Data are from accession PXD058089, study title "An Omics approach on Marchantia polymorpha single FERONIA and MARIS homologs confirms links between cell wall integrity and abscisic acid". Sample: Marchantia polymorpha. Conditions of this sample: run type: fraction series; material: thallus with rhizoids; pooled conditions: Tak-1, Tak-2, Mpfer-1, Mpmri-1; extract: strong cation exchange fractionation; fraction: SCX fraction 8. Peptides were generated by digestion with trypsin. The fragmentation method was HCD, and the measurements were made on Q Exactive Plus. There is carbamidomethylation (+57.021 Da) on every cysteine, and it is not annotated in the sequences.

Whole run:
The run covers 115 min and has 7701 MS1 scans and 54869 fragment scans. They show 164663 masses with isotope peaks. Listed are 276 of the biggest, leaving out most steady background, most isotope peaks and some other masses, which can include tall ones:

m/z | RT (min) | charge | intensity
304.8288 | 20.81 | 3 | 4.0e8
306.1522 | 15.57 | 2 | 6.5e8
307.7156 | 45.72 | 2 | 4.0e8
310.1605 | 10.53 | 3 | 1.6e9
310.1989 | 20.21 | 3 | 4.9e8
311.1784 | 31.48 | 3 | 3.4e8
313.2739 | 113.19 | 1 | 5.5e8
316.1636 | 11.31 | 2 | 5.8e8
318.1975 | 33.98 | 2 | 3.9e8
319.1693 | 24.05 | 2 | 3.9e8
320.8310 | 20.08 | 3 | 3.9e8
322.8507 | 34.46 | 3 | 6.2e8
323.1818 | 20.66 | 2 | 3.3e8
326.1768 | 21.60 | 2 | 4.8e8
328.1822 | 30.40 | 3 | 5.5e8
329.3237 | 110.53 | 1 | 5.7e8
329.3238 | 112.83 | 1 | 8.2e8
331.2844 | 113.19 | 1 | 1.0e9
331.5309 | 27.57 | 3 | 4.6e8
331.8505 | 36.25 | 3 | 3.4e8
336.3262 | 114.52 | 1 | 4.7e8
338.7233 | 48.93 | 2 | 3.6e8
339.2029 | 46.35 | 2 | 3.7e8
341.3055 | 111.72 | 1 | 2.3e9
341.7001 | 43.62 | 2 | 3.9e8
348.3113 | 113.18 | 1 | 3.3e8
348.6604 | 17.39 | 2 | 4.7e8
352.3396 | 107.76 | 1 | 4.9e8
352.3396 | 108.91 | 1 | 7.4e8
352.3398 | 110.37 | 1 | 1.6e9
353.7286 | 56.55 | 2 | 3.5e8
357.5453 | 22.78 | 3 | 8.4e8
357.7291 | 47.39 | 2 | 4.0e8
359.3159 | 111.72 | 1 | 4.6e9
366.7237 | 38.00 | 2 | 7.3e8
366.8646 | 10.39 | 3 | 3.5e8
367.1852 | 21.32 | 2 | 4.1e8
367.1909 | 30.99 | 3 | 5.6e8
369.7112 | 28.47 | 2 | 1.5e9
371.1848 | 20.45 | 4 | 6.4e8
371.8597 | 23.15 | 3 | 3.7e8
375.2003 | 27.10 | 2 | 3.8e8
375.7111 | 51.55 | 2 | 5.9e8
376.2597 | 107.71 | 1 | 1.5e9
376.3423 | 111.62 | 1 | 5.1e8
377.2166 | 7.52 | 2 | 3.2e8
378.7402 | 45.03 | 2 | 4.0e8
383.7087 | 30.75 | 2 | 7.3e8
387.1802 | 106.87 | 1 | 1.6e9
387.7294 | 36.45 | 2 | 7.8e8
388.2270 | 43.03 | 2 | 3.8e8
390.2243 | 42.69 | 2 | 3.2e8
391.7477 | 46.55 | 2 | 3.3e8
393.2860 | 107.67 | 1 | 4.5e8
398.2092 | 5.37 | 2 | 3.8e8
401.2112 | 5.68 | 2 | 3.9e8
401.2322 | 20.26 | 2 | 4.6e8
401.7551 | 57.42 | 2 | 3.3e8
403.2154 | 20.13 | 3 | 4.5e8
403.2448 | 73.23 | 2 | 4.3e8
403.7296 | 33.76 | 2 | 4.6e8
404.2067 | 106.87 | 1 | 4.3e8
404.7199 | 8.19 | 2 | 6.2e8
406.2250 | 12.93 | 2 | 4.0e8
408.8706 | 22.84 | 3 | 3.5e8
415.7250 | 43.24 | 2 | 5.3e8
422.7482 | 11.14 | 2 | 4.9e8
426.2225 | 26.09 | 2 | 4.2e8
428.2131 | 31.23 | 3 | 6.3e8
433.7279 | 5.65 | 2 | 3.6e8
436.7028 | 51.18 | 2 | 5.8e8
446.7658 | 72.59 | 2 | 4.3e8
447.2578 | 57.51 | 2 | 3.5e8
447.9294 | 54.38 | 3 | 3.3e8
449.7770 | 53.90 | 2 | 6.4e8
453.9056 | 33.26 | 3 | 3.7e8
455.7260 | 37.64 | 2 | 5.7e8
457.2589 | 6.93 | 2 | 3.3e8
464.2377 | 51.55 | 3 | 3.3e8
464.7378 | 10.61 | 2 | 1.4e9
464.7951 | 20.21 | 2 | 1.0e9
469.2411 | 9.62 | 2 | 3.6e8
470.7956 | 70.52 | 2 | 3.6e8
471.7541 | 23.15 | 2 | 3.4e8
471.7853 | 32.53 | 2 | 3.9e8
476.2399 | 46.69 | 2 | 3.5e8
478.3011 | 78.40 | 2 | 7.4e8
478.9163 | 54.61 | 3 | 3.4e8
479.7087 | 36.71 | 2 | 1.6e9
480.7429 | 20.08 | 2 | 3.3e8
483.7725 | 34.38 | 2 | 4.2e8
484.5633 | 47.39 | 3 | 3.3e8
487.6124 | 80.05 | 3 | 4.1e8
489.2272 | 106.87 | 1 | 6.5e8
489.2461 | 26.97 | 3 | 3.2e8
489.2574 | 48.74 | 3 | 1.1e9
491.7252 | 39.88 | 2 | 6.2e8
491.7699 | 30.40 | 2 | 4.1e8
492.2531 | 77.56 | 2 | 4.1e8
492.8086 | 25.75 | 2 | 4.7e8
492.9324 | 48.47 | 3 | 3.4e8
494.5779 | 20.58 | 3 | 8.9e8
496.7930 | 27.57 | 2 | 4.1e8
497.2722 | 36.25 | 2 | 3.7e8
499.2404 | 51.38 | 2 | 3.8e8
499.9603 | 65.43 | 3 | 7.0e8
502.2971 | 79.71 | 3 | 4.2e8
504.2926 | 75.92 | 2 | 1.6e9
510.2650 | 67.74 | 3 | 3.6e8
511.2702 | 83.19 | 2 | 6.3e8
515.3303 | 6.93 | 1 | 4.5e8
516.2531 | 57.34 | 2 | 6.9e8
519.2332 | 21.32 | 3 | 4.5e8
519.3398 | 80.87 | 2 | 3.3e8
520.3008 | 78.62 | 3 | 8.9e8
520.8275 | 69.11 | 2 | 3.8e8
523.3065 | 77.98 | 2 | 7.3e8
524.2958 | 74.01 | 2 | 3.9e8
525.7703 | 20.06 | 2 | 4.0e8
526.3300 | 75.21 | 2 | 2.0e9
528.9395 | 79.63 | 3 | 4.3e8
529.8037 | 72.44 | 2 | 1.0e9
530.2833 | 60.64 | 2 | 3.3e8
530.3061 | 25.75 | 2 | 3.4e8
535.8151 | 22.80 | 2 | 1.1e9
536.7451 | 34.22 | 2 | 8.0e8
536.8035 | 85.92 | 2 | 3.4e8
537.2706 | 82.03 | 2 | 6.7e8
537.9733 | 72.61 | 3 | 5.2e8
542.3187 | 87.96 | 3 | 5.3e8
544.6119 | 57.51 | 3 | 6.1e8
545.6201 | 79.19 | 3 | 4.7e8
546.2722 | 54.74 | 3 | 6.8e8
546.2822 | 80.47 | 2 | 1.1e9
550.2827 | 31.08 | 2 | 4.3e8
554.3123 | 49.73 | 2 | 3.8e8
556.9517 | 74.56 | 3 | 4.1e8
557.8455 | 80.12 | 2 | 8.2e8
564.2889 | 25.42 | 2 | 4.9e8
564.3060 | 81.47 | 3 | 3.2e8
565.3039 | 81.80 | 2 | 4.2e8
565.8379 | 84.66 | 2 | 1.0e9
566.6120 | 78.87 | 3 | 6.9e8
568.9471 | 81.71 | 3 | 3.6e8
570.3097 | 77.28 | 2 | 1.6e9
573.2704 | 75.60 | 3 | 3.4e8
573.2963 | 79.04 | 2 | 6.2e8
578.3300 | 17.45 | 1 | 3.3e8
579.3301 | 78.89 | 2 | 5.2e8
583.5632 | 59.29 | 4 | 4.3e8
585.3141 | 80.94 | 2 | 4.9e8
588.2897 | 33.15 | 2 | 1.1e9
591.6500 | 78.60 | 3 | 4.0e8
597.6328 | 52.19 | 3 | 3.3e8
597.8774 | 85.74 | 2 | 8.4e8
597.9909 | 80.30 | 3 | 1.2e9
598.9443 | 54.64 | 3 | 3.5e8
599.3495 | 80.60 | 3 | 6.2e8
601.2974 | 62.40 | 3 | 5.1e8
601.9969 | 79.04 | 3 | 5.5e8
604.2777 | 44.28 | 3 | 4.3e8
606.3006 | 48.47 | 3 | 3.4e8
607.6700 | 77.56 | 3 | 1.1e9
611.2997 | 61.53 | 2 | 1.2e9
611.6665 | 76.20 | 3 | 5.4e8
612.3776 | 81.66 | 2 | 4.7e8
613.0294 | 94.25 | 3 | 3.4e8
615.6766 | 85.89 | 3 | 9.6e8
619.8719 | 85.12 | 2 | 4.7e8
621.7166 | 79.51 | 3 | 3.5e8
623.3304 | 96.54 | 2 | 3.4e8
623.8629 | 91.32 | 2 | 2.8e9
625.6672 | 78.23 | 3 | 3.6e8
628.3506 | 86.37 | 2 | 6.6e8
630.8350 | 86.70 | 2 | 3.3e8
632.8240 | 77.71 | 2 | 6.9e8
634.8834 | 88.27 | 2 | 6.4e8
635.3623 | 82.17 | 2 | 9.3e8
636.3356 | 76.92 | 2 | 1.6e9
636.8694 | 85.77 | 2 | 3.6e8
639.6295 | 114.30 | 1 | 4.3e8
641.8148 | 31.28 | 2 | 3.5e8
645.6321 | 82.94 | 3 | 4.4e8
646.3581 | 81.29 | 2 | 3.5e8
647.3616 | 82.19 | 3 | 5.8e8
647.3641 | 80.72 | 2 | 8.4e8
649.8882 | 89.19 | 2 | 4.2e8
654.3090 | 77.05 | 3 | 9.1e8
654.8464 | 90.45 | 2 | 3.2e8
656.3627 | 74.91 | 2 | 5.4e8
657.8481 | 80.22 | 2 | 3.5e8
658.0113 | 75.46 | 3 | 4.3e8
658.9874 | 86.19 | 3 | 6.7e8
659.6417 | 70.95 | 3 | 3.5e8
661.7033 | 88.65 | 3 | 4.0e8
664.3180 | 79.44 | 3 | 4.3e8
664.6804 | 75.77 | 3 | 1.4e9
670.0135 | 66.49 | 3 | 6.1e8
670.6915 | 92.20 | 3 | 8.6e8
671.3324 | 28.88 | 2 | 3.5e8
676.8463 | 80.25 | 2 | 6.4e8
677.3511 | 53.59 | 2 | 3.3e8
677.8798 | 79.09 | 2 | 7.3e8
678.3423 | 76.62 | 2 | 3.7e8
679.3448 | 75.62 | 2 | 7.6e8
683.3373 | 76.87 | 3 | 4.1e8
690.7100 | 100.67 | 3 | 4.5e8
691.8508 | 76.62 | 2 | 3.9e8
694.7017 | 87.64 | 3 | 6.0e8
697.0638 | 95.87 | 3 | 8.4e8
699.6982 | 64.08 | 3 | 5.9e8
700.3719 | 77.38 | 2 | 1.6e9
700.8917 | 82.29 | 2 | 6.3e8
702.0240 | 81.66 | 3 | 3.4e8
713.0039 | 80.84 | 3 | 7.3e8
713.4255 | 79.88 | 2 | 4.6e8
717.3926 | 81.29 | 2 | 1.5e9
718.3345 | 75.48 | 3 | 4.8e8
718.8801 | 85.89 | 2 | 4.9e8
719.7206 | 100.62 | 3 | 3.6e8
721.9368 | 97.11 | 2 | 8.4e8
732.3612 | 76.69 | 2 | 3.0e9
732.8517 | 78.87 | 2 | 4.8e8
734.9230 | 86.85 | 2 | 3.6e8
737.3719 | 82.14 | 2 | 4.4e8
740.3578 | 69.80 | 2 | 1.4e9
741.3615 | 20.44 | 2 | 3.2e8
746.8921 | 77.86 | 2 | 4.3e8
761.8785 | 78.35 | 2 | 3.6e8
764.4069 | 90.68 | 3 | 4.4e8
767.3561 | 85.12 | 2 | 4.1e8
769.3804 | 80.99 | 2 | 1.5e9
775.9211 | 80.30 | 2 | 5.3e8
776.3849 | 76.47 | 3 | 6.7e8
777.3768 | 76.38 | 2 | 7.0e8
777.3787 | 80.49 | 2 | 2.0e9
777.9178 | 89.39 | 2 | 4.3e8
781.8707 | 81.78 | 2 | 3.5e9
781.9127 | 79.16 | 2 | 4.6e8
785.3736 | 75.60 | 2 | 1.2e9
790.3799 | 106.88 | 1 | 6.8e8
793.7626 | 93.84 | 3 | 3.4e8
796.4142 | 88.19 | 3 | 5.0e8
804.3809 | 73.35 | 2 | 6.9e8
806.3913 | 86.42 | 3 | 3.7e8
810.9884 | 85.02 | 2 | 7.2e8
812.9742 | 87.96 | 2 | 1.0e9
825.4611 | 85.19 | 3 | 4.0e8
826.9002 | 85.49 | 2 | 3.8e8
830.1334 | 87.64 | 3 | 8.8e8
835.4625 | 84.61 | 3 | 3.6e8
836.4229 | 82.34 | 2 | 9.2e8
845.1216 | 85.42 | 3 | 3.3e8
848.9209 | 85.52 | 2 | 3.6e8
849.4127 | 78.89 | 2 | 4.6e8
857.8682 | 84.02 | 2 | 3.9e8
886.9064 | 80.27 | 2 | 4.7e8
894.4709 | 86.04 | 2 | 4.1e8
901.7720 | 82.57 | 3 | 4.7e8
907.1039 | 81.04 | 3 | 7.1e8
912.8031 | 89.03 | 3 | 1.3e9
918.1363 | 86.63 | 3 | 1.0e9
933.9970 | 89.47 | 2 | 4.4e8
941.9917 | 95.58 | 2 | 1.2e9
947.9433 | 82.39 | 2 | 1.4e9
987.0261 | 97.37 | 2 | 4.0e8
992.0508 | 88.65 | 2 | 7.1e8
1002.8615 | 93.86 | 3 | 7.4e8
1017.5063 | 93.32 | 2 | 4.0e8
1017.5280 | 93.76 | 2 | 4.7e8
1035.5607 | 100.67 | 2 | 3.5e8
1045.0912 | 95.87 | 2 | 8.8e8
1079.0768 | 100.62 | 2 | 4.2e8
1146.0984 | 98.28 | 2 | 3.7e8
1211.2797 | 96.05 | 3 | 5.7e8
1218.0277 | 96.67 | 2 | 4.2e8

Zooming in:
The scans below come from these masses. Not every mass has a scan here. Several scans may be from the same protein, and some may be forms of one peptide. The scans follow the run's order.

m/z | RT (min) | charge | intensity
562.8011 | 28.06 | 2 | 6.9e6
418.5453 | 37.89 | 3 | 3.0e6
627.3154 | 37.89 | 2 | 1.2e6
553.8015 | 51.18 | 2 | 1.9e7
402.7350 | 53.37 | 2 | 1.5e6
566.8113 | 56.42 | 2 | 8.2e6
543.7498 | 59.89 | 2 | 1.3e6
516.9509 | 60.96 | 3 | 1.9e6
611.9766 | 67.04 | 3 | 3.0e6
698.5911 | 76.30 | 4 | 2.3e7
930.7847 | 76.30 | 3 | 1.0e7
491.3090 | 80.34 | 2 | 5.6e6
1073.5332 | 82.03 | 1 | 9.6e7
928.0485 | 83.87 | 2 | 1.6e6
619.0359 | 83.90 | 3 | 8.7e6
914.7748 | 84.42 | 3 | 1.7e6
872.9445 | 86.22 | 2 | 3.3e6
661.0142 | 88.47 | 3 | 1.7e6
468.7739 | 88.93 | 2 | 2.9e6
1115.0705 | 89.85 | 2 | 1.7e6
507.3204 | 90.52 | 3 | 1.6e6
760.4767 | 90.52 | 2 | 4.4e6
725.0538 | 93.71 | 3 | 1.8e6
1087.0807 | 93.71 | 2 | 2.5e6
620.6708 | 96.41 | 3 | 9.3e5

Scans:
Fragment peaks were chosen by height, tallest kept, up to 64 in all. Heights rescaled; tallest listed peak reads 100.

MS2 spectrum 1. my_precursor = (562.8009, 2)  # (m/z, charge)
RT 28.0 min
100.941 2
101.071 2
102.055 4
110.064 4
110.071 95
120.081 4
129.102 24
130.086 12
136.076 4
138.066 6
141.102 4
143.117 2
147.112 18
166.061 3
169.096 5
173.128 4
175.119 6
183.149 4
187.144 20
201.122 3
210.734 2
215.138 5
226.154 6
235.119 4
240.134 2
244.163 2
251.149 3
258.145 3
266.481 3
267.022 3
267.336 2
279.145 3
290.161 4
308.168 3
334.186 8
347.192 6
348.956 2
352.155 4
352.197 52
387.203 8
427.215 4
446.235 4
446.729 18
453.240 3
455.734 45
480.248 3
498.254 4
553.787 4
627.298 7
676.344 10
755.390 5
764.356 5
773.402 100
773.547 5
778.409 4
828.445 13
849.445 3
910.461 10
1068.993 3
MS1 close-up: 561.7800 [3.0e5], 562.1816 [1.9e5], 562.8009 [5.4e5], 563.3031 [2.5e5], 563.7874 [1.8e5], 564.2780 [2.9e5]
Leading candidate: no peptide assigned

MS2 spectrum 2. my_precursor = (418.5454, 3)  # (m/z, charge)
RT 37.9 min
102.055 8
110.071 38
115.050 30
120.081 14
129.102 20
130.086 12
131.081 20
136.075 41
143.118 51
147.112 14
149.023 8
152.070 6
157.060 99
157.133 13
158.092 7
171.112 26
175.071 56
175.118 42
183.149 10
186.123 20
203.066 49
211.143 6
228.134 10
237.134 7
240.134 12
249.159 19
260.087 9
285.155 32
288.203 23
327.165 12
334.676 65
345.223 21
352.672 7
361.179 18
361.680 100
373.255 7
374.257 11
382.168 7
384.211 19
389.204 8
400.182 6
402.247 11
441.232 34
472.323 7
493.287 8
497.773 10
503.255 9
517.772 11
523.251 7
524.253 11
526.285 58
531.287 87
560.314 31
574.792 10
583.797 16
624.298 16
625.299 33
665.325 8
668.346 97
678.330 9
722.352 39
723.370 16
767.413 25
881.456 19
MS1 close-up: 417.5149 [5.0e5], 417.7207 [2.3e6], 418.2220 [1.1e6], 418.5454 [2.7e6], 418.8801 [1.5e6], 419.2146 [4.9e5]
Leading candidate: SDGLNVHGEGLR 99%
Marked peaks:
* 102.055 = immonium E
* 110.071 = immonium H
* 143.118 = internal GL-28
* 158.092 = y1-17
* 171.112 = internal GL
* 175.071 = a2
* 175.118 = y1
* 203.066 = b2
* 228.134 = internal LN
* 237.134 = internal VH
* 260.087 = b3
* 285.155 = internal GLN
* 288.203 = y2
* 334.676 = y6^2+
* 345.223 = y3
* 382.168 = b8-17^2+
* 384.211 = y7^2+
* 400.182 = internal DGLN
* 441.232 = y8^2+
* 497.773 = y9^2+
* 517.772 = y10-17^2+
* 526.285 = y10^2+
* 531.287 = y5
* 574.792 = y11-18^2+
* 583.797 = y11^2+
* 668.346 = y6
* 767.413 = y7
* 881.456 = y8

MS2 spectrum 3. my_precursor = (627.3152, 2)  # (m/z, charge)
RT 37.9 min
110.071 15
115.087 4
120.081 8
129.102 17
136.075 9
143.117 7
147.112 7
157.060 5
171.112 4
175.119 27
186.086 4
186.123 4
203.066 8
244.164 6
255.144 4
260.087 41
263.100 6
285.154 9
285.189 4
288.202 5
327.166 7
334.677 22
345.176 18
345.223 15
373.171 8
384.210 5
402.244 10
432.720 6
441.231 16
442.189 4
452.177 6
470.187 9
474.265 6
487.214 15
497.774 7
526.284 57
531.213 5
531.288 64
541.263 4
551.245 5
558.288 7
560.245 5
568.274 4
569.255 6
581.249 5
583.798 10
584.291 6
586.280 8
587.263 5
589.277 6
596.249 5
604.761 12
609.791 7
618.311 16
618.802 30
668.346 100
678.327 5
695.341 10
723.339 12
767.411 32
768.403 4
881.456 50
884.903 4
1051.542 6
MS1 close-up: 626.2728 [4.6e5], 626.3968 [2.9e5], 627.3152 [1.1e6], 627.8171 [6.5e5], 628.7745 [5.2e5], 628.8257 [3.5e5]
The same neutral mass as scan 2, in a different charge state and at about the same time. Shared peaks include scan 2's y6^2+, y7, y7^2+, y8, y8^2+, y9^2+, y10^2+ and y11^2+.
Leading candidate: SDGLNVHGEGLR 99%
Marked peaks:
* 110.071 = immonium H
* 143.117 = internal GL-28
* 171.112 = internal GL
* 175.119 = y1
* 203.066 = b2
* 260.087 = b3
* 285.154 = internal GLN
* 288.202 = y2
* 334.677 = y6^2+
* 345.176 = a4
* 345.223 = y3
* 373.171 = b4
* 384.210 = y7^2+
* 432.720 = y8-17^2+
* 441.231 = y8^2+
* 470.187 = b5-17
* 474.265 = y4
* 487.214 = b5
* 497.774 = y9^2+
* 526.284 = y10^2+
* 531.288 = y5
* 558.288 = a6
* 568.274 = b6-18
* 569.255 = b6-17
* 583.798 = y11^2+
* 586.280 = b6
* 618.311 = precursor-18^2+
* 618.802 = precursor-17^2+
* 668.346 = y6
* 695.341 = a7
* 723.339 = b7
* 767.411 = y7
* 881.456 = y8

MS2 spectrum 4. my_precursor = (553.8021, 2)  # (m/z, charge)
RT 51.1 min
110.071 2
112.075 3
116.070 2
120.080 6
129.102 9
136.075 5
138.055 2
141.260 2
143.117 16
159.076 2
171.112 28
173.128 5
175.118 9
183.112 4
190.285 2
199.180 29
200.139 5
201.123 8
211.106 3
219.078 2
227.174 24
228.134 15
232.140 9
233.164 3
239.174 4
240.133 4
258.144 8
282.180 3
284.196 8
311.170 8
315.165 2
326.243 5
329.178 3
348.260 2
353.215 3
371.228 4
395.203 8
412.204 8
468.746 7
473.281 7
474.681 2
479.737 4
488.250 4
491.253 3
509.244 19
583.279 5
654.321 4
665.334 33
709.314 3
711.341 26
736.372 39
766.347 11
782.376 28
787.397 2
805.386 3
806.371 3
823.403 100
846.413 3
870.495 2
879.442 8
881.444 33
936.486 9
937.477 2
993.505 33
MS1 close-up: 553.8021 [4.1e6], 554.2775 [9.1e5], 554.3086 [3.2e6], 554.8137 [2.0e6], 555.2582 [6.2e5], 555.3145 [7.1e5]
Leading candidate: LGSLYVANNR 70%
Marked peaks:
* 136.075 = immonium Y
* 143.117 = a2
* 171.112 = b2
* 175.118 = y1
* 240.133 = b3-18
* 258.144 = b3
* 353.215 = b4-18
* 371.228 = b4
* 468.746 = y8^2+
* 488.250 = y9-18^2+
* 736.372 = y6
* 936.486 = y8
* 993.505 = y9
Likely co-fragmented peptide: LIVAGASAYSR/2 at m/z 554.31, with b2 227.174, b3 326.243, y5 583.279, y6 654.321, y7 711.341, y8 782.376, y9 881.444

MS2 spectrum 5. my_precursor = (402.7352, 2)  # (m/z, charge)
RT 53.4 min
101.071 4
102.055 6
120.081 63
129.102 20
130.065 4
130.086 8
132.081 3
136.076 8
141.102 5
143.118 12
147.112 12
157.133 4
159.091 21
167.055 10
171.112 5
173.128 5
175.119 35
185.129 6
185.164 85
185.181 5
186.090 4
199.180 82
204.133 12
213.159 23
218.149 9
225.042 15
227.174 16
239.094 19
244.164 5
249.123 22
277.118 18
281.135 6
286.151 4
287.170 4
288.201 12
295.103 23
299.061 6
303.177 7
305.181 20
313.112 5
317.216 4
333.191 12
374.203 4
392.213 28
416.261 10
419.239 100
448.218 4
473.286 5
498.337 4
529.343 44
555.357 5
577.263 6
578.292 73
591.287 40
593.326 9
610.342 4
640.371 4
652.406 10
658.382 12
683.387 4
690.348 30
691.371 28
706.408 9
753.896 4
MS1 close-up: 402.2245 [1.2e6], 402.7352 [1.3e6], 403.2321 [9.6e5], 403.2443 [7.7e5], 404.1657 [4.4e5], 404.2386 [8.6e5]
Leading candidate: LLWSTGK 99%
Marked peaks:
* 129.102 = y1-18
* 130.086 = y1-17
* 147.112 = y1
* 159.091 = immonium W
* 199.180 = a2
* 204.133 = y2
* 227.174 = b2
* 281.135 = y5-17^2+
* 287.170 = y3-18
* 305.181 = y3
* 374.203 = y4-18
* 392.213 = y4
* 578.292 = y5
* 691.371 = y6

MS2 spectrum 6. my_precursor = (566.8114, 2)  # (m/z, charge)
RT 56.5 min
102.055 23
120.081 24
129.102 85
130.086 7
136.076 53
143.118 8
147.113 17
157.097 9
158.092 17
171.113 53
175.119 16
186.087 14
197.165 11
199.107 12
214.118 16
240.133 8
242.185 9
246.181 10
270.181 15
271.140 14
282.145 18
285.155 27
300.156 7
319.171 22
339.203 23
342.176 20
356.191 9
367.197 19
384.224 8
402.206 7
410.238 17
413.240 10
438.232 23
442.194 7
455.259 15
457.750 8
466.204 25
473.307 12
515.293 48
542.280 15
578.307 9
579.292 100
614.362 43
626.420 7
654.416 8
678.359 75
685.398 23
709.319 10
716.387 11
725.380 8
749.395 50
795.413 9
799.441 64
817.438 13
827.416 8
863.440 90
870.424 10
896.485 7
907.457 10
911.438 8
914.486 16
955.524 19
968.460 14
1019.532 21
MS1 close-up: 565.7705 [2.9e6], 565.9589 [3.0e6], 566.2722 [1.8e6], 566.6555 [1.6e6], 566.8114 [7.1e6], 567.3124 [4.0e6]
Leading candidate: LGVNAVIM(ox)GSR 99%
Marked peaks:
* 129.102 = internal GV-28
* 143.118 = a2
* 157.097 = internal GV
* 158.092 = y1-17
* 171.113 = b2
* 175.119 = y1
* 186.087 = internal NA
* 214.118 = internal VN
* 242.185 = a3
* 270.181 = b3
* 271.140 = internal GVN
* 285.155 = internal VNA
* 319.171 = y3
* 342.176 = internal GVNA
* 367.197 = b4-17
* 384.224 = b4
* 402.206 = y4-64
* 438.232 = b5-17
* 455.259 = b5
* 466.204 = y4
* 515.293 = y5-64
* 579.292 = y5
* 614.362 = y6-64
* 678.359 = y6
* 685.398 = y7-64
* 749.395 = y7
* 799.441 = y8-64
* 863.440 = y8
* 1019.532 = y10

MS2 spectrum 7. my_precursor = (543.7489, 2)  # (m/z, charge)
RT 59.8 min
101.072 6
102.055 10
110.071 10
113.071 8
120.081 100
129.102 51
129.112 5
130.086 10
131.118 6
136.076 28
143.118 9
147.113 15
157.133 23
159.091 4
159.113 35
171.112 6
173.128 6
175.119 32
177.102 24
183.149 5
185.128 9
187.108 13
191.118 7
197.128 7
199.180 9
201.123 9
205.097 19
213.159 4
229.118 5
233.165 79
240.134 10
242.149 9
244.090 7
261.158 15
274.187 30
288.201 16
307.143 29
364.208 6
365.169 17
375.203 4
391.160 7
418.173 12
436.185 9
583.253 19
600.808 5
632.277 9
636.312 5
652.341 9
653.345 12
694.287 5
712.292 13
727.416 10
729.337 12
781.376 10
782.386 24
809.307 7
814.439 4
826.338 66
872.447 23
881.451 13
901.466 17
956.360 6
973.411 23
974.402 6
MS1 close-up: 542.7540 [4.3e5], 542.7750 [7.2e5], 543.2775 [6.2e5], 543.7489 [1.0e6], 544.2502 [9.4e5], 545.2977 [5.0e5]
Leading candidate: LFNEFECK 99%
Marked peaks:
* 102.055 = immonium E
* 120.081 = immonium F
* 129.102 = y1-18
* 130.086 = y1-17
* 147.113 = y1
* 233.165 = a2
* 261.158 = b2
* 307.143 = y2
* 375.203 = b3
* 391.160 = internal FNE
* 418.173 = y3-18
* 436.185 = y3
* 583.253 = y4
* 694.287 = y5-18
* 712.292 = y5
* 809.307 = y6-17
* 826.338 = y6
* 973.411 = y7

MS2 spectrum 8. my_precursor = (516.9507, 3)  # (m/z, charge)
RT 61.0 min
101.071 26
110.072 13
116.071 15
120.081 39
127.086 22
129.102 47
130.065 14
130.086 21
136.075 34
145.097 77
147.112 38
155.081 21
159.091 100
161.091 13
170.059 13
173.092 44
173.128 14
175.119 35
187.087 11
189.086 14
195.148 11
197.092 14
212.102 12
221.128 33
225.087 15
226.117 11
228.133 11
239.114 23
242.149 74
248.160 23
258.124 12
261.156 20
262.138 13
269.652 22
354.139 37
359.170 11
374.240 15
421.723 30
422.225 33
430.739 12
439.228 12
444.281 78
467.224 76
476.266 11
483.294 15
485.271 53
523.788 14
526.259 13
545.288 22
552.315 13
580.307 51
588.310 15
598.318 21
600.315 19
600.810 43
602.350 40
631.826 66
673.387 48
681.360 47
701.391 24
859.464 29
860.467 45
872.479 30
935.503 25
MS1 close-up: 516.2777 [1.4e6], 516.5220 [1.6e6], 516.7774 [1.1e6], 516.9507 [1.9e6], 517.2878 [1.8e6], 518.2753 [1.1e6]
Leading candidate: THDLIPGGSNIPVTK 99%
Marked peaks:
* 110.072 = immonium H
* 116.071 = y2-17^2+
* 129.102 = y1-18
* 130.086 = y1-17
* 147.112 = y1
* 212.102 = internal PGG
* 239.114 = b2
* 248.160 = y2
* 354.139 = b3
* 439.228 = a4
* 444.281 = y4
* 467.224 = b4
* 476.266 = y10-18^2+
* 485.271 = y10^2+
* 526.259 = internal PGGSNI
* 552.315 = a5
* 580.307 = b5
* 872.479 = y9

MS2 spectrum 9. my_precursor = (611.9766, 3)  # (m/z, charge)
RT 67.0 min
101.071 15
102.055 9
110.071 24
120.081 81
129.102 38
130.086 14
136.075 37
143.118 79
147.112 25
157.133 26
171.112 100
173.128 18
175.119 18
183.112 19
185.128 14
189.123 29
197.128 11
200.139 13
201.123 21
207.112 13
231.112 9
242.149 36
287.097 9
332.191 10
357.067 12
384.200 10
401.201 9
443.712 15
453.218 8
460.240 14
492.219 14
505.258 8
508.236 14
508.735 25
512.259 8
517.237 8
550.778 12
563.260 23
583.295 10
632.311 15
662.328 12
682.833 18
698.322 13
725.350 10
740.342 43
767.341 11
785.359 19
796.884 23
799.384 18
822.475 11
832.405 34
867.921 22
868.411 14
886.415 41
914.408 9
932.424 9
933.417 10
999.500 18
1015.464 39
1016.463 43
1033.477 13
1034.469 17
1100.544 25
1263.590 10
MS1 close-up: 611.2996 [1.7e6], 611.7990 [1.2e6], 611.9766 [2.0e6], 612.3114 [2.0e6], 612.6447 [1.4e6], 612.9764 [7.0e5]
Leading candidate: VAALDTYTISHVACGQK 99%
Marked peaks:
* 101.071 = immonium Q
* 110.071 = immonium H
* 129.102 = y1-18
* 130.086 = y1-17
* 136.075 = immonium Y
* 143.118 = a2
* 147.112 = y1
* 157.133 = internal AL-28
* 171.112 = b2
* 173.128 = internal IS-28
* 183.112 = internal IS-18
* 185.128 = internal AL
* 201.123 = internal IS
* 242.149 = b3
* 332.191 = y3
* 401.201 = internal ALDT
* 443.712 = y8^2+
* 492.219 = y4
* 550.778 = y10^2+
* 563.260 = y5
* 632.311 = y11^2+
* 662.328 = y6
* 682.833 = y12^2+
* 740.342 = y13^2+
* 796.884 = y14^2+
* 799.384 = y7
* 832.405 = y15^2+
* 867.921 = y16^2+
* 868.411 = y8-18
* 886.415 = y8
* 999.500 = y9
* 1100.544 = y10

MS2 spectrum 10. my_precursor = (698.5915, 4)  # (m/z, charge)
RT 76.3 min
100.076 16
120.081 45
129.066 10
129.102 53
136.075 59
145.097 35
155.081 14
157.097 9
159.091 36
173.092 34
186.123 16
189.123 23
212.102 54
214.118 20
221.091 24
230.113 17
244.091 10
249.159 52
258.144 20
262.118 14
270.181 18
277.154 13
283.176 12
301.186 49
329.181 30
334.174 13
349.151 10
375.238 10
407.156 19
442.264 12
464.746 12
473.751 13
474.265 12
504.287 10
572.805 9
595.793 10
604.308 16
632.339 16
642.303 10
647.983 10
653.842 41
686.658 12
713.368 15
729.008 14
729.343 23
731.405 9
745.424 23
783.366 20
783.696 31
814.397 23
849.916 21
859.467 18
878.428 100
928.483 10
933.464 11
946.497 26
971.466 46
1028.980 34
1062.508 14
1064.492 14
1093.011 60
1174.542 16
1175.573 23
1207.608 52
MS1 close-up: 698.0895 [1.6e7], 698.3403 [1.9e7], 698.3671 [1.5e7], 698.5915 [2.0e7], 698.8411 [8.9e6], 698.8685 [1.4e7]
Leading candidate: ATGVLYGADWGASDHILESDKEAQQK picked at isotope +2 99%
Marked peaks:
* 129.066 = internal GA
* 129.102 = y1-18
* 136.075 = immonium Y
* 145.097 = a2
* 155.081 = b2-18
* 157.097 = internal GV
* 159.091 = immonium W
* 173.092 = b2
* 212.102 = b3-18
* 221.091 = internal YG
* 230.113 = b3
* 244.091 = internal GAD
* 249.159 = internal LY-28
* 258.144 = y2-17
* 270.181 = internal GVL
* 277.154 = internal LY
* 301.186 = a4
* 329.181 = b4
* 334.174 = internal LYG
* 407.156 = internal YGAD
* 442.264 = b5
* 474.265 = y4
* 647.983 = y17^3+
* 713.368 = y12^2+
* 729.008 = y20^3+
* 729.343 = y20^3+ 13C
* 731.405 = y6
* 783.366 = y21^3+
* 783.696 = y21^3+ 13C
* 814.397 = y14^2+
* 849.916 = y15^2+
* 878.428 = y16^2+
* 933.464 = y8
* 971.466 = y17^2+
* 1028.980 = y18^2+
* 1062.508 = y9
* 1064.492 = y19^2+
* 1093.011 = y20^2+
* 1174.542 = y21^2+

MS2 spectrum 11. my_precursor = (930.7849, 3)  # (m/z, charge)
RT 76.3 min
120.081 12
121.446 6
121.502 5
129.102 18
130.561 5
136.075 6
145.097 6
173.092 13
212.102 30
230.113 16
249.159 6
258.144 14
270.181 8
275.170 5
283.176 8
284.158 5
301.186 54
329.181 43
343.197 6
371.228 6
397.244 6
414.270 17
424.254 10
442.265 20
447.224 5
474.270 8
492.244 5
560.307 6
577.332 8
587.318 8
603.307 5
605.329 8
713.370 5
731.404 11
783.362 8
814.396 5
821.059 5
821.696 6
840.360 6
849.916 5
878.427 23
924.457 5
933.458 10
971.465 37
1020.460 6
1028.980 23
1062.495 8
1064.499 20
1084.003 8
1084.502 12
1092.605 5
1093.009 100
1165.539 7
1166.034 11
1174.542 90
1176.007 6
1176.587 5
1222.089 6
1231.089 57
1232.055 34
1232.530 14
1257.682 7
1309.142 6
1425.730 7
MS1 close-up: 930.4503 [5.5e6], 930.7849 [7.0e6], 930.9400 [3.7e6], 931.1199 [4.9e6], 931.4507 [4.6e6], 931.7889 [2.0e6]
Leading candidate: ATGVLYGADWGASDHILESDKEAQQK picked at isotope +1 99%
Marked peaks:
* 129.102 = y1-18
* 136.075 = immonium Y
* 145.097 = a2
* 173.092 = b2
* 212.102 = b3-18
* 230.113 = b3
* 258.144 = y2-17
* 270.181 = internal GVL
* 275.170 = y2
* 301.186 = a4
* 329.181 = b4
* 371.228 = internal TGVL
* 414.270 = a5
* 424.254 = b5-18
* 442.265 = b5
* 474.270 = y4
* 577.332 = a6
* 587.318 = b6-18
* 603.307 = y5
* 605.329 = b6
* 713.370 = y12^2+
* 731.404 = y6
* 814.396 = y14^2+
* 849.916 = y15^2+
* 878.427 = y16^2+
* 933.458 = y8
* 971.465 = y17^2+
* 1020.460 = y18-17^2+
* 1028.980 = y18^2+
* 1062.495 = y9
* 1064.499 = y19^2+
* 1084.003 = y20-18^2+
* 1084.502 = y20-17^2+
* 1093.009 = y20^2+
* 1165.539 = y21-18^2+
* 1166.034 = y21-17^2+
* 1174.542 = y21^2+
* 1231.089 = y22^2+
* 1425.730 = y12

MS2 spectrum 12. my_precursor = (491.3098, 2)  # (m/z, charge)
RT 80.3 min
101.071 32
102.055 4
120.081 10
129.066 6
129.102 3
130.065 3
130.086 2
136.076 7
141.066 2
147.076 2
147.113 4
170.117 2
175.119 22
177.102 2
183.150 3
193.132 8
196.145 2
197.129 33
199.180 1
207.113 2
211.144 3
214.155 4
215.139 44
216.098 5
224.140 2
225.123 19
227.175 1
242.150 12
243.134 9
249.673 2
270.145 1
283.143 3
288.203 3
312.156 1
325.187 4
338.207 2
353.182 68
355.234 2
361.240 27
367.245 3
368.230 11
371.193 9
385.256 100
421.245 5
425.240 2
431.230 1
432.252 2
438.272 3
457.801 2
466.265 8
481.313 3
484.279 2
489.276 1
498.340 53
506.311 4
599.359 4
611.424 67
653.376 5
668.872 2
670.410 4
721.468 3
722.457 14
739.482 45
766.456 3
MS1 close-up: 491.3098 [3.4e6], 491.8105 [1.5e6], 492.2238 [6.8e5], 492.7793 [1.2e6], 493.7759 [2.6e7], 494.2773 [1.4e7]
Leading candidate: ELQLLPIR 99%
Marked peaks:
* 101.071 = immonium Q
* 102.055 = a1
* 175.119 = y1
* 183.150 = internal LP-28
* 199.180 = internal LL-28
* 211.144 = internal LP
* 214.155 = internal LQ-28
* 215.139 = a2
* 225.123 = b2-18
* 227.175 = internal LL
* 242.150 = internal LQ
* 243.134 = b2
* 249.673 = y4^2+
* 288.203 = y2
* 353.182 = b3-18
* 355.234 = internal LQL
* 367.245 = y3-18
* 368.230 = y3-17
* 371.193 = b3
* 385.256 = y3
* 466.265 = b4-18
* 481.313 = y4-17
* 484.279 = b4
* 498.340 = y4
* 611.424 = y5
* 722.457 = y6-17
* 739.482 = y6

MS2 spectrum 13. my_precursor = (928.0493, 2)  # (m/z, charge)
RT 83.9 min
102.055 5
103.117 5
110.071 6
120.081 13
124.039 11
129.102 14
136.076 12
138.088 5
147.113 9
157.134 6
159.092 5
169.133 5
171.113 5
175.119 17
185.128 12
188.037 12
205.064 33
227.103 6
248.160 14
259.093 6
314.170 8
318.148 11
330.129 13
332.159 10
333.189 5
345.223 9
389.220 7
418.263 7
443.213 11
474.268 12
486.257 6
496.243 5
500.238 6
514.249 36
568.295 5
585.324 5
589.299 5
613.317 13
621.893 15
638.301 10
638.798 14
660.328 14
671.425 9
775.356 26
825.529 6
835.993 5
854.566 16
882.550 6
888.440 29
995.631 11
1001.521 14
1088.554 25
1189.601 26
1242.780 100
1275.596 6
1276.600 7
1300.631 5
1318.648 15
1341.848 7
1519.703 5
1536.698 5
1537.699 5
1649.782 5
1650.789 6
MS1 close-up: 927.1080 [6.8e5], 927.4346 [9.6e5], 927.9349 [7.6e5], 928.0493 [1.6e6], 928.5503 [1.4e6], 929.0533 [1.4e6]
Leading candidate: ALEEAVPYKPILLGITK 99%
Marked peaks:
* 102.055 = immonium E
* 129.102 = y1-18
* 136.076 = immonium Y
* 147.113 = y1
* 157.134 = a2
* 185.128 = b2
* 248.160 = y2
* 314.170 = b3
* 330.129 = internal EEA
* 389.220 = internal PYK
* 418.263 = y4
* 443.213 = b4
* 486.257 = a5
* 496.243 = b5-18
* 514.249 = b5
* 585.324 = a6
* 613.317 = b6
* 621.893 = y11^2+
* 671.425 = y12^2+
* 835.993 = y15^2+
* 854.566 = y8
* 1001.521 = b9
* 1242.780 = y11
* 1341.848 = y12

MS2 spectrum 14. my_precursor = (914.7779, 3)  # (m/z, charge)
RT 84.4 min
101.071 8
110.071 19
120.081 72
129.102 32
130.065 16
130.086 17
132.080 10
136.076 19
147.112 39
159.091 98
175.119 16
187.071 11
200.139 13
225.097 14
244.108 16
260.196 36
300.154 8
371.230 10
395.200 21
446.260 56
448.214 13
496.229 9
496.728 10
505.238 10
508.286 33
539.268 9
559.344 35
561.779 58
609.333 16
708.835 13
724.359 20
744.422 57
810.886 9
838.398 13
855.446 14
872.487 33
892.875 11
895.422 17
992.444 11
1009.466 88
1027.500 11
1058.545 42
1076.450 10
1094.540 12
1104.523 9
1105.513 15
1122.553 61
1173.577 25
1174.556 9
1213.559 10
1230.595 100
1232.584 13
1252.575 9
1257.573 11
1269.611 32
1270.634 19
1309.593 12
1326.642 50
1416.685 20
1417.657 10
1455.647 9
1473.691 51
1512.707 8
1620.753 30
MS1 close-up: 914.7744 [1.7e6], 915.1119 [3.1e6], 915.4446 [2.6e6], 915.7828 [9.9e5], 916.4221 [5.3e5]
Leading candidate: HSVALTDNGNIFGWGDGEQGQLGEIK 99%
Marked peaks:
* 101.071 = immonium Q
* 110.071 = immonium H
* 120.081 = immonium F
* 129.102 = y1-18
* 130.086 = y1-17
* 147.112 = y1
* 159.091 = immonium W
* 187.071 = internal GE
* 225.097 = b2
* 244.108 = internal GW
* 260.196 = y2
* 300.154 = internal LGE
* 371.230 = y3-18
* 395.200 = b4
* 446.260 = y4
* 448.214 = b9^2+
* 496.229 = b10-18^2+
* 496.728 = b10-17^2+
* 505.238 = b10^2+
* 508.286 = b5
* 559.344 = y5
* 561.779 = b11^2+
* 609.333 = b6
* 708.835 = y13^2+
* 724.359 = b7
* 744.422 = y7
* 810.886 = y15^2+
* 838.398 = b8
* 855.446 = y8-17
* 872.487 = y8
* 895.422 = b9
* 992.444 = b10-17
* 1009.466 = b10
* 1058.545 = y10
* 1105.513 = b11-17
* 1122.553 = b11
* 1173.577 = y11
* 1174.556 = y22^2+
* 1213.559 = y12-17
* 1230.595 = y12
* 1269.611 = b12
* 1326.642 = b13
* 1416.685 = y13
* 1473.691 = y14
* 1512.707 = b14
* 1620.753 = y15

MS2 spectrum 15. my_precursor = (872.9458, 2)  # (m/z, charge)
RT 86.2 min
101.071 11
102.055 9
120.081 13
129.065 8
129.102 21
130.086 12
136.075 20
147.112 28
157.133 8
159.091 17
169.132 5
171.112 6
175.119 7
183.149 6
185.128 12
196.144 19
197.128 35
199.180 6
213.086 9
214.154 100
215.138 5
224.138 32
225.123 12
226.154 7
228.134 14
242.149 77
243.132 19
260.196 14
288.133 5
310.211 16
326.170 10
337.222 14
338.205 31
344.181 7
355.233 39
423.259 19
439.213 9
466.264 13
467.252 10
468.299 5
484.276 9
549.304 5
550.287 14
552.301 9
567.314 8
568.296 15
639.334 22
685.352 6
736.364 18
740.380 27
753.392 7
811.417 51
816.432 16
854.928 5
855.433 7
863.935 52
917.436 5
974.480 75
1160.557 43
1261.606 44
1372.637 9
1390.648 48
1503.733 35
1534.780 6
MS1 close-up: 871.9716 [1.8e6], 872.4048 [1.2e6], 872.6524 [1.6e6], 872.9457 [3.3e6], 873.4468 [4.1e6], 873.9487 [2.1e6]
Leading candidate: QLIETWYATSEYLK 99%
Marked peaks:
* 101.071 = a1
* 102.055 = immonium E
* 129.102 = y1-18
* 130.086 = y1-17
* 136.075 = immonium Y
* 147.112 = y1
* 159.091 = immonium W
* 214.154 = a2
* 215.138 = internal IE-28
* 224.138 = b2-18
* 225.123 = b2-17
* 242.149 = b2
* 243.132 = internal IE
* 260.196 = y2
* 288.133 = internal TW
* 326.170 = internal IET-18
* 337.222 = b3-18
* 338.205 = b3-17
* 344.181 = internal IET
* 355.233 = b3
* 423.259 = y3
* 466.264 = b4-18
* 467.252 = b4-17
* 484.276 = b4
* 552.301 = y4
* 567.314 = b5-18
* 568.296 = b5-17
* 639.334 = y5
* 740.380 = y6
* 753.392 = b6-18
* 811.417 = y7
* 863.935 = precursor-18^2+
* 917.436 = b7-17
* 974.480 = y8
* 1160.557 = y9
* 1261.606 = y10
* 1372.637 = y11-18
* 1390.648 = y11
* 1503.733 = y12

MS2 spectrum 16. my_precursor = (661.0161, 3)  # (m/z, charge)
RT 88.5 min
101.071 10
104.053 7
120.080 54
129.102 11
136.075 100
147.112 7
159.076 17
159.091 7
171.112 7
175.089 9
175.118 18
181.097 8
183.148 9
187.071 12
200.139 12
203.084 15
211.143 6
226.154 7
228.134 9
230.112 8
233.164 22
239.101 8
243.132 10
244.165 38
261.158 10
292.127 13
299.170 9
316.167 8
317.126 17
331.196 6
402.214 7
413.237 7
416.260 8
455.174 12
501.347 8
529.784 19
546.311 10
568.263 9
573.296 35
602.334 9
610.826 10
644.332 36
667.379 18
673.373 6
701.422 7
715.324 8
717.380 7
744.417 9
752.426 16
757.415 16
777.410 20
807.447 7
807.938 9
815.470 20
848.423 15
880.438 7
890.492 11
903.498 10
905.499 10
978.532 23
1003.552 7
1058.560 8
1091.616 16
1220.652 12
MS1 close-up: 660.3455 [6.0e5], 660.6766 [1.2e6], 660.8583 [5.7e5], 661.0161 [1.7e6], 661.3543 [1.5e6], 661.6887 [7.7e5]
Leading candidate: DAYQGILELYNAEVVKR 99%
Marked peaks:
* 101.071 = immonium Q
* 136.075 = immonium Y
* 159.076 = a2
* 175.118 = y1
* 187.071 = b2
* 299.170 = internal QGI
* 413.237 = internal GILE
* 501.347 = y4
* 546.311 = y9^2+
* 610.826 = y10^2+
* 667.379 = y11^2+
* 701.422 = y6
* 752.426 = y13^2+
* 807.447 = y14-18^2+
* 807.938 = y14-17^2+
* 815.470 = y7
* 978.532 = y8
* 1091.616 = y9
* 1220.652 = y10

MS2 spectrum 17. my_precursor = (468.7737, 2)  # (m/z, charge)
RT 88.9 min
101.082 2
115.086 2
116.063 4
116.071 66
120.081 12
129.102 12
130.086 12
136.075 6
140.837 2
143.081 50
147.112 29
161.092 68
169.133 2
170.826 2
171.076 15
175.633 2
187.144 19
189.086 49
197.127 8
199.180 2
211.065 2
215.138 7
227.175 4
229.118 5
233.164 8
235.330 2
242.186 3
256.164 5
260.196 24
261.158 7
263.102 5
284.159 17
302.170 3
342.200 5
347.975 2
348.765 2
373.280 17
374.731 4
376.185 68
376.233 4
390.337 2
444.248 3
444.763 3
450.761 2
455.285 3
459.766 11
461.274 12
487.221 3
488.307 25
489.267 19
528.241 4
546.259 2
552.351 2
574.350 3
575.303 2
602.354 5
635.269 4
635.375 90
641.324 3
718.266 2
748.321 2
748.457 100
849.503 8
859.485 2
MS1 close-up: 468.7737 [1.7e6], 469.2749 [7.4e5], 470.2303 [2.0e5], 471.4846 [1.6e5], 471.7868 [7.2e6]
Leading candidate: STLFDLLK 99%
Marked peaks:
* 120.081 = immonium F
* 129.102 = y1-18
* 130.086 = y1-17
* 147.112 = y1
* 161.092 = a2
* 171.076 = b2-18
* 187.144 = internal TL-28
* 189.086 = b2
* 197.127 = internal TL-18
* 199.180 = internal LL-28
* 215.138 = internal TL
* 227.175 = internal LL
* 229.118 = internal DL
* 233.164 = internal LF-28
* 242.186 = y2-18
* 260.196 = y2
* 261.158 = internal LF
* 263.102 = internal FD
* 284.159 = b3-18
* 302.170 = b3
* 342.200 = internal DLL
* 373.280 = y3
* 374.731 = y6^2+
* 376.185 = internal LFD
* 459.766 = precursor-18^2+
* 488.307 = y4
* 489.267 = internal LFDL
* 546.259 = b5-18
* 635.375 = y5
* 748.457 = y6
* 849.503 = y7

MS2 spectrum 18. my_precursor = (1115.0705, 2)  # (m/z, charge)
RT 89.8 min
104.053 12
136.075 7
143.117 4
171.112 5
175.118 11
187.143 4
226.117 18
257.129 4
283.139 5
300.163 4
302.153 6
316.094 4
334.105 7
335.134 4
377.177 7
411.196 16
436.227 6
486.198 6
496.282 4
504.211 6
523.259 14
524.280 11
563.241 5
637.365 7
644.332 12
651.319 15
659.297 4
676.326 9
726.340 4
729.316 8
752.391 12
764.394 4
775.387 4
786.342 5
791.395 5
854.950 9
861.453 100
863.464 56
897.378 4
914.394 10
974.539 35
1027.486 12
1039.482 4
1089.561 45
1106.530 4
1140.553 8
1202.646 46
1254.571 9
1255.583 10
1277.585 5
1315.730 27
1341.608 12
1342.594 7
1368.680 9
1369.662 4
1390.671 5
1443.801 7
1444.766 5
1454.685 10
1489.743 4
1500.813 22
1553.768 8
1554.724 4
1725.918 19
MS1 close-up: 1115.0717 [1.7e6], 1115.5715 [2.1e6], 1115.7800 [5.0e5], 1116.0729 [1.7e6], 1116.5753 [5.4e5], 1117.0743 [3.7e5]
Leading candidate: GLMSDPQGQIIDLPIQSNFR 99%
Marked peaks:
* 104.053 = immonium M
* 143.117 = a2
* 171.112 = b2
* 175.118 = y1
* 226.117 = internal PQ
* 283.139 = internal PQG
* 302.153 = b3
* 316.094 = internal MSD-18
* 334.105 = internal MSD
* 411.196 = internal PQGQ
* 436.227 = y3
* 486.198 = b5-18
* 504.211 = b5
* 523.259 = y4
* 524.280 = internal PQGQI
* 637.365 = internal PQGQII
* 651.319 = y5
* 729.316 = b7
* 764.394 = y6
* 786.342 = b8
* 854.950 = y15-17^2+
* 861.453 = y7
* 863.464 = y15^2+
* 897.378 = b9-17
* 914.394 = b9
* 974.539 = y8
* 1027.486 = b10
* 1089.561 = y9
* 1140.553 = b11
* 1202.646 = y10
* 1255.583 = b12
* 1315.730 = y11
* 1368.680 = b13
* 1443.801 = y12
* 1500.813 = y13
* 1725.918 = y15

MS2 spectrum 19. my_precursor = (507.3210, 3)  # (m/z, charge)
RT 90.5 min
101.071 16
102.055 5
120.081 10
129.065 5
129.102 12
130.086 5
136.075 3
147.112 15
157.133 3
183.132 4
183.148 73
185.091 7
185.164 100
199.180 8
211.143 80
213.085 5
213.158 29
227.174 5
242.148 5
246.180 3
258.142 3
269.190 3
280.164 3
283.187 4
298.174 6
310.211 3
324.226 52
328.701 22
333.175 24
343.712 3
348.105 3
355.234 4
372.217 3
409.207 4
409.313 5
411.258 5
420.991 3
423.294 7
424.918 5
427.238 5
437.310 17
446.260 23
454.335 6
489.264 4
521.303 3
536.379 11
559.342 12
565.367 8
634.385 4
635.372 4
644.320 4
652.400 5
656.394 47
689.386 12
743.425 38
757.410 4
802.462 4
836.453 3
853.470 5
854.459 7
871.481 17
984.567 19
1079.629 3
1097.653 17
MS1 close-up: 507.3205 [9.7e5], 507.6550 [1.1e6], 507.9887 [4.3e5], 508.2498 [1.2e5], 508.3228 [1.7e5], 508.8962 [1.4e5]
Leading candidate: VIPIILQSPLIGEK 99%
Marked peaks:
* 101.071 = immonium Q
* 102.055 = immonium E
* 129.102 = y1-18
* 130.086 = y1-17
* 147.112 = y1
* 183.148 = internal IP-28
* 185.091 = internal SP
* 185.164 = a2
* 199.180 = internal II-28
* 211.143 = internal IP
* 213.158 = b2
* 227.174 = internal II
* 242.148 = internal LQ
* 258.142 = y2-18
* 280.164 = internal SPL-18
* 298.174 = internal SPL
* 310.211 = b3
* 324.226 = internal IPI
* 328.701 = y6^2+
* 333.175 = y3
* 355.234 = internal ILQ
* 372.217 = y7^2+
* 411.258 = internal SPLI
* 423.294 = b4
* 427.238 = y8-18^2+
* 437.310 = internal IPII
* 446.260 = y4
* 536.379 = b5
* 559.342 = y5
* 565.367 = internal PIILQ
* 652.400 = internal PIILQS
* 656.394 = y6
* 743.425 = y7
* 853.470 = y8-18
* 854.459 = y8-17
* 871.481 = y8
* 984.567 = y9
* 1097.653 = y10

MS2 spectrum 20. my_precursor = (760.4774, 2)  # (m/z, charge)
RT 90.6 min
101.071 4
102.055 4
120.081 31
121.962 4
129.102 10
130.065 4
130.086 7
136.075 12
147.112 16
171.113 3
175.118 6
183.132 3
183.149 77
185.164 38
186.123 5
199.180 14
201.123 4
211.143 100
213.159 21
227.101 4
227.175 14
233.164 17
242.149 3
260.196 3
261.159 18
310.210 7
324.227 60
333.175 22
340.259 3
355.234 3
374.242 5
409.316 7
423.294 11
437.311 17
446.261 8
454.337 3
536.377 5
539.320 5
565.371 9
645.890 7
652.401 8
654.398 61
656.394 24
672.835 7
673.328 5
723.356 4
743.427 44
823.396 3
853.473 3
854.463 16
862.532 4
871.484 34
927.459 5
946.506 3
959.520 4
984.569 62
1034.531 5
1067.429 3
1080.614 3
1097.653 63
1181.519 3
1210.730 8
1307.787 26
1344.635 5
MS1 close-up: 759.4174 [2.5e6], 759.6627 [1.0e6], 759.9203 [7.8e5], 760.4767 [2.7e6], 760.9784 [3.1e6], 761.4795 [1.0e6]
The same neutral mass as scan 19, at another charge and at about the same time. Shared peaks include scan 19's y1, y3, y4, y6, y7, y8, y9 and y10.
Leading candidate: VIPIILQSPLIGEK 99%
Marked peaks:
* 101.071 = immonium Q
* 102.055 = immonium E
* 129.102 = y1-18
* 130.086 = y1-17
* 147.112 = y1
* 171.113 = internal IG
* 183.149 = internal IP-28
* 185.164 = a2
* 199.180 = internal II-28
* 211.143 = internal IP
* 213.159 = b2
* 227.175 = internal II
* 242.149 = internal LQ
* 310.210 = b3
* 324.227 = internal IPI
* 333.175 = y3
* 340.259 = internal IIL
* 355.234 = internal ILQ
* 423.294 = b4
* 437.311 = internal IPII
* 446.261 = y4
* 536.377 = b5
* 565.371 = internal PIILQ
* 645.890 = y12-17^2+
* 652.401 = internal PIILQS
* 654.398 = y12^2+
* 656.394 = y6
* 743.427 = y7
* 853.473 = y8-18
* 854.463 = y8-17
* 871.484 = y8
* 984.569 = y9
* 1097.653 = y10
* 1210.730 = y11
* 1307.787 = y12

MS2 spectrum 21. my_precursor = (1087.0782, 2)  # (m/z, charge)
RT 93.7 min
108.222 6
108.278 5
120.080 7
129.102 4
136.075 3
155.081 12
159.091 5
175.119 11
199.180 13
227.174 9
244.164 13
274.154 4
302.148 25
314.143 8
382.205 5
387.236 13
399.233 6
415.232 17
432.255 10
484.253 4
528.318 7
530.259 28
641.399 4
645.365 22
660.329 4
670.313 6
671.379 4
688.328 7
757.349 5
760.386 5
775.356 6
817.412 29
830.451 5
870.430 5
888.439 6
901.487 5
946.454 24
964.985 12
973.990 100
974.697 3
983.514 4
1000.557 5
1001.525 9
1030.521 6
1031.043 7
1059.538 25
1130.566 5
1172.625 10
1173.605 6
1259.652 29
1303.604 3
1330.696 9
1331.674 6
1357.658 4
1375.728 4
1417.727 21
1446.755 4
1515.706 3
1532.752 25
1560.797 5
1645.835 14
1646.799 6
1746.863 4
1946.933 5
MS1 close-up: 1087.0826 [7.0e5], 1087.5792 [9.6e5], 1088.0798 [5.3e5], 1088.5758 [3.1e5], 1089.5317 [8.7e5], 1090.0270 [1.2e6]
Leading candidate: ILPGFIDSASLLEGDGGVGSIR 99%
Marked peaks:
* 120.080 = immonium F
* 155.081 = internal PG
* 175.119 = y1
* 199.180 = a2
* 227.174 = b2
* 302.148 = internal PGF
* 415.232 = y4-17
* 432.255 = y4
* 528.318 = b5
* 530.259 = internal PGFID
* 641.399 = b6
* 645.365 = y7
* 760.386 = y8
* 817.412 = y9
* 888.439 = y18-17^2+
* 946.454 = y10
* 964.985 = y20-18^2+
* 973.990 = y20^2+
* 983.514 = b10-18
* 1001.525 = b10
* 1030.521 = y21^2+
* 1059.538 = y11
* 1172.625 = y12
* 1259.652 = y13
* 1330.696 = y14
* 1417.727 = y15
* 1532.752 = y16
* 1645.835 = y17

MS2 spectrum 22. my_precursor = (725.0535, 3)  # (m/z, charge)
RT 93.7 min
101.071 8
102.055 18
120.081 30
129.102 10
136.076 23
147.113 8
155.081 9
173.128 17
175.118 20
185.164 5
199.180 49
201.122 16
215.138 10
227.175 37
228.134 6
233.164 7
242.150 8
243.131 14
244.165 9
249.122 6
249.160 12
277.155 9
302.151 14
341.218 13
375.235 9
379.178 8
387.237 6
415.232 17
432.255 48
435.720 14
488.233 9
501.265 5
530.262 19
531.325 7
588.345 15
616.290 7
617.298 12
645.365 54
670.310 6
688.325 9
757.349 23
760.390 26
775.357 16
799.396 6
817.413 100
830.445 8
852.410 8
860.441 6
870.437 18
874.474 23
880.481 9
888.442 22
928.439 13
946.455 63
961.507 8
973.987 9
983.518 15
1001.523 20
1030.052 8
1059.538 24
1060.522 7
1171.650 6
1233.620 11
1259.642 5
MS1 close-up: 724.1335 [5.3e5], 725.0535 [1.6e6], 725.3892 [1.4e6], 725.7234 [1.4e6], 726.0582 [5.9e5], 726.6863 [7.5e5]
The same neutral mass as scan 21, in a different charge state and at about the same time. Shared peaks include scan 21's y4, y7, y8, y9, y10, y11, y13 and y20^2+.
Leading candidate: ILPGFIDSASLLEGDGGVGSIR 99%
Marked peaks:
* 102.055 = immonium E
* 120.081 = immonium F
* 155.081 = internal PG
* 173.128 = internal SL-28
* 175.118 = y1
* 199.180 = a2
* 201.122 = internal SL
* 215.138 = internal LE-28
* 227.175 = b2
* 243.131 = internal LE
* 302.151 = internal PGF
* 375.235 = y3
* 415.232 = y4-17
* 432.255 = y4
* 530.262 = internal PGFID
* 531.325 = y5
* 588.345 = y6
* 645.365 = y7
* 760.390 = y8
* 799.396 = y9-18
* 817.413 = y9
* 888.442 = y18-17^2+
* 928.439 = y10-18
* 946.455 = y10
* 973.987 = y20^2+
* 983.518 = b10-18
* 1001.523 = b10
* 1059.538 = y11
* 1259.642 = y13

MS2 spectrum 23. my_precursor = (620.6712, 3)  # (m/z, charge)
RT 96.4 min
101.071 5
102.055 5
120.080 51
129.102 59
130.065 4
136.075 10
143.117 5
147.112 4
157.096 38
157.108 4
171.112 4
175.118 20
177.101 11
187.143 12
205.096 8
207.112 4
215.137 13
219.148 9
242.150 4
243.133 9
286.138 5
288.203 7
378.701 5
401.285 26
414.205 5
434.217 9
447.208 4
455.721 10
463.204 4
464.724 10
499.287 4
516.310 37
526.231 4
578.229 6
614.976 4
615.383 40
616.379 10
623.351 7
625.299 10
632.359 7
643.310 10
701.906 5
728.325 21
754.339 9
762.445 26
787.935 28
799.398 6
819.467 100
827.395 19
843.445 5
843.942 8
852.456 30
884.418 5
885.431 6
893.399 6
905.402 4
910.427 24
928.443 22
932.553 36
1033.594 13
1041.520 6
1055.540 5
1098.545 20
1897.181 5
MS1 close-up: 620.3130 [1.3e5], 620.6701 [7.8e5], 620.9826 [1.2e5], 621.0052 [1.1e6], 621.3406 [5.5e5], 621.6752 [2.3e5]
Leading candidate: no confident match

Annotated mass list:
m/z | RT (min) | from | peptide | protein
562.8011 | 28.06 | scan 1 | unassigned | -
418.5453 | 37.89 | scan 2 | SDGLNVHGEGLR | HECT domain-containing protein (A0AAF6B8D2)
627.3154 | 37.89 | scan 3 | SDGLNVHGEGLR | HECT domain-containing protein (A0AAF6B8D2)
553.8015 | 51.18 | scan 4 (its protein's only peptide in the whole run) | LGSLYVANNR (uncertain) | Leucine-rich repeat-containing N-terminal plant-type domain-containing protein (A0AAF6B4X7), if the peptide is right (rests on one peptide)
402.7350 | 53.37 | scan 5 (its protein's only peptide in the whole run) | LLWSTGK | Mitochondrial import receptor subunit TOM22 (A0A176WRN2) (rests on one peptide)
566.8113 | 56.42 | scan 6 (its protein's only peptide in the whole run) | LGVNAVIM(ox)GSR | UspA domain-containing protein (A0A176VGL5) (rests on one peptide)
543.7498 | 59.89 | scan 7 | LFNEFECK | rpoC2
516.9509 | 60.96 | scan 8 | THDLIPGGSNIPVTK | HECT domain-containing protein (A0AAF6B8D2)
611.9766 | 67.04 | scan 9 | VAALDTYTISHVACGQK | HECT domain-containing protein (A0AAF6B8D2)
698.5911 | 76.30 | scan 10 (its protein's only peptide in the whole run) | ATGVLYGADWGASDHILESDKEAQQK picked at isotope +2 | UspA domain-containing protein (A0A176VGL5) (rests on one peptide)
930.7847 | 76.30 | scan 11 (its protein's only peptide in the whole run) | ATGVLYGADWGASDHILESDKEAQQK picked at isotope +1 | UspA domain-containing protein (A0A176VGL5) (rests on one peptide)
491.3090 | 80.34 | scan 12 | ELQLLPIR | HECT domain-containing protein (A0AAF6B8D2)
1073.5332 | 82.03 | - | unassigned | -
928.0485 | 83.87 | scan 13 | ALEEAVPYKPILLGITK | rpoC2
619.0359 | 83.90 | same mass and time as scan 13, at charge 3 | ALEEAVPYKPILLGITK | rpoC2
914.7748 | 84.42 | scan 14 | HSVALTDNGNIFGWGDGEQGQLGEIK | HECT domain-containing protein (A0AAF6B8D2)
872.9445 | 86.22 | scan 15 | QLIETWYATSEYLK | rpoC2
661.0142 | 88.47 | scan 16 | DAYQGILELYNAEVVKR | HECT domain-containing protein (A0AAF6B8D2)
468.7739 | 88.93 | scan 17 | STLFDLLK | rpoC2
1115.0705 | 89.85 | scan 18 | GLMSDPQGQIIDLPIQSNFR | rpoC2
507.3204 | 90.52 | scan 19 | VIPIILQSPLIGEK | HECT domain-containing protein (A0AAF6B8D2)
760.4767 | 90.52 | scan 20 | VIPIILQSPLIGEK | HECT domain-containing protein (A0AAF6B8D2)
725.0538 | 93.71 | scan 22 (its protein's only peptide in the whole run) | ILPGFIDSASLLEGDGGVGSIR | Bet v I/Major latex protein domain-containing protein (A0A176W3I3) (rests on one peptide)
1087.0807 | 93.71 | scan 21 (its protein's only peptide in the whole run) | ILPGFIDSASLLEGDGGVGSIR | Bet v I/Major latex protein domain-containing protein (A0A176W3I3) (rests on one peptide)
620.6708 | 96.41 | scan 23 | unassigned | -

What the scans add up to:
- Scans 2, 3, 8, 9, 12, 14, 16, 19 and 20: 7 peptides of HECT domain-containing protein (Mp_4g10210, A0AAF6B8D2). These scans cover residues 79-103, 315-340, 432-443, 519-535, 562-575 and 910-924 of its 1091 residues.
- Scans 6, 10 and 11: 2 peptides of UspA domain-containing protein (AXG93_2584s1430, A0A176VGL5). These scans cover residues 48-73 and 121-131 of its 253 residues.
- Scans 7, 13, 15, 17 and 18: 5 peptides of DNA-directed RNA polymerase subunit beta'' (rpoC2, P06274). These scans cover residues 99-112, 151-170, 732-739, 773-780 and 1253-1269 of its 1386 residues.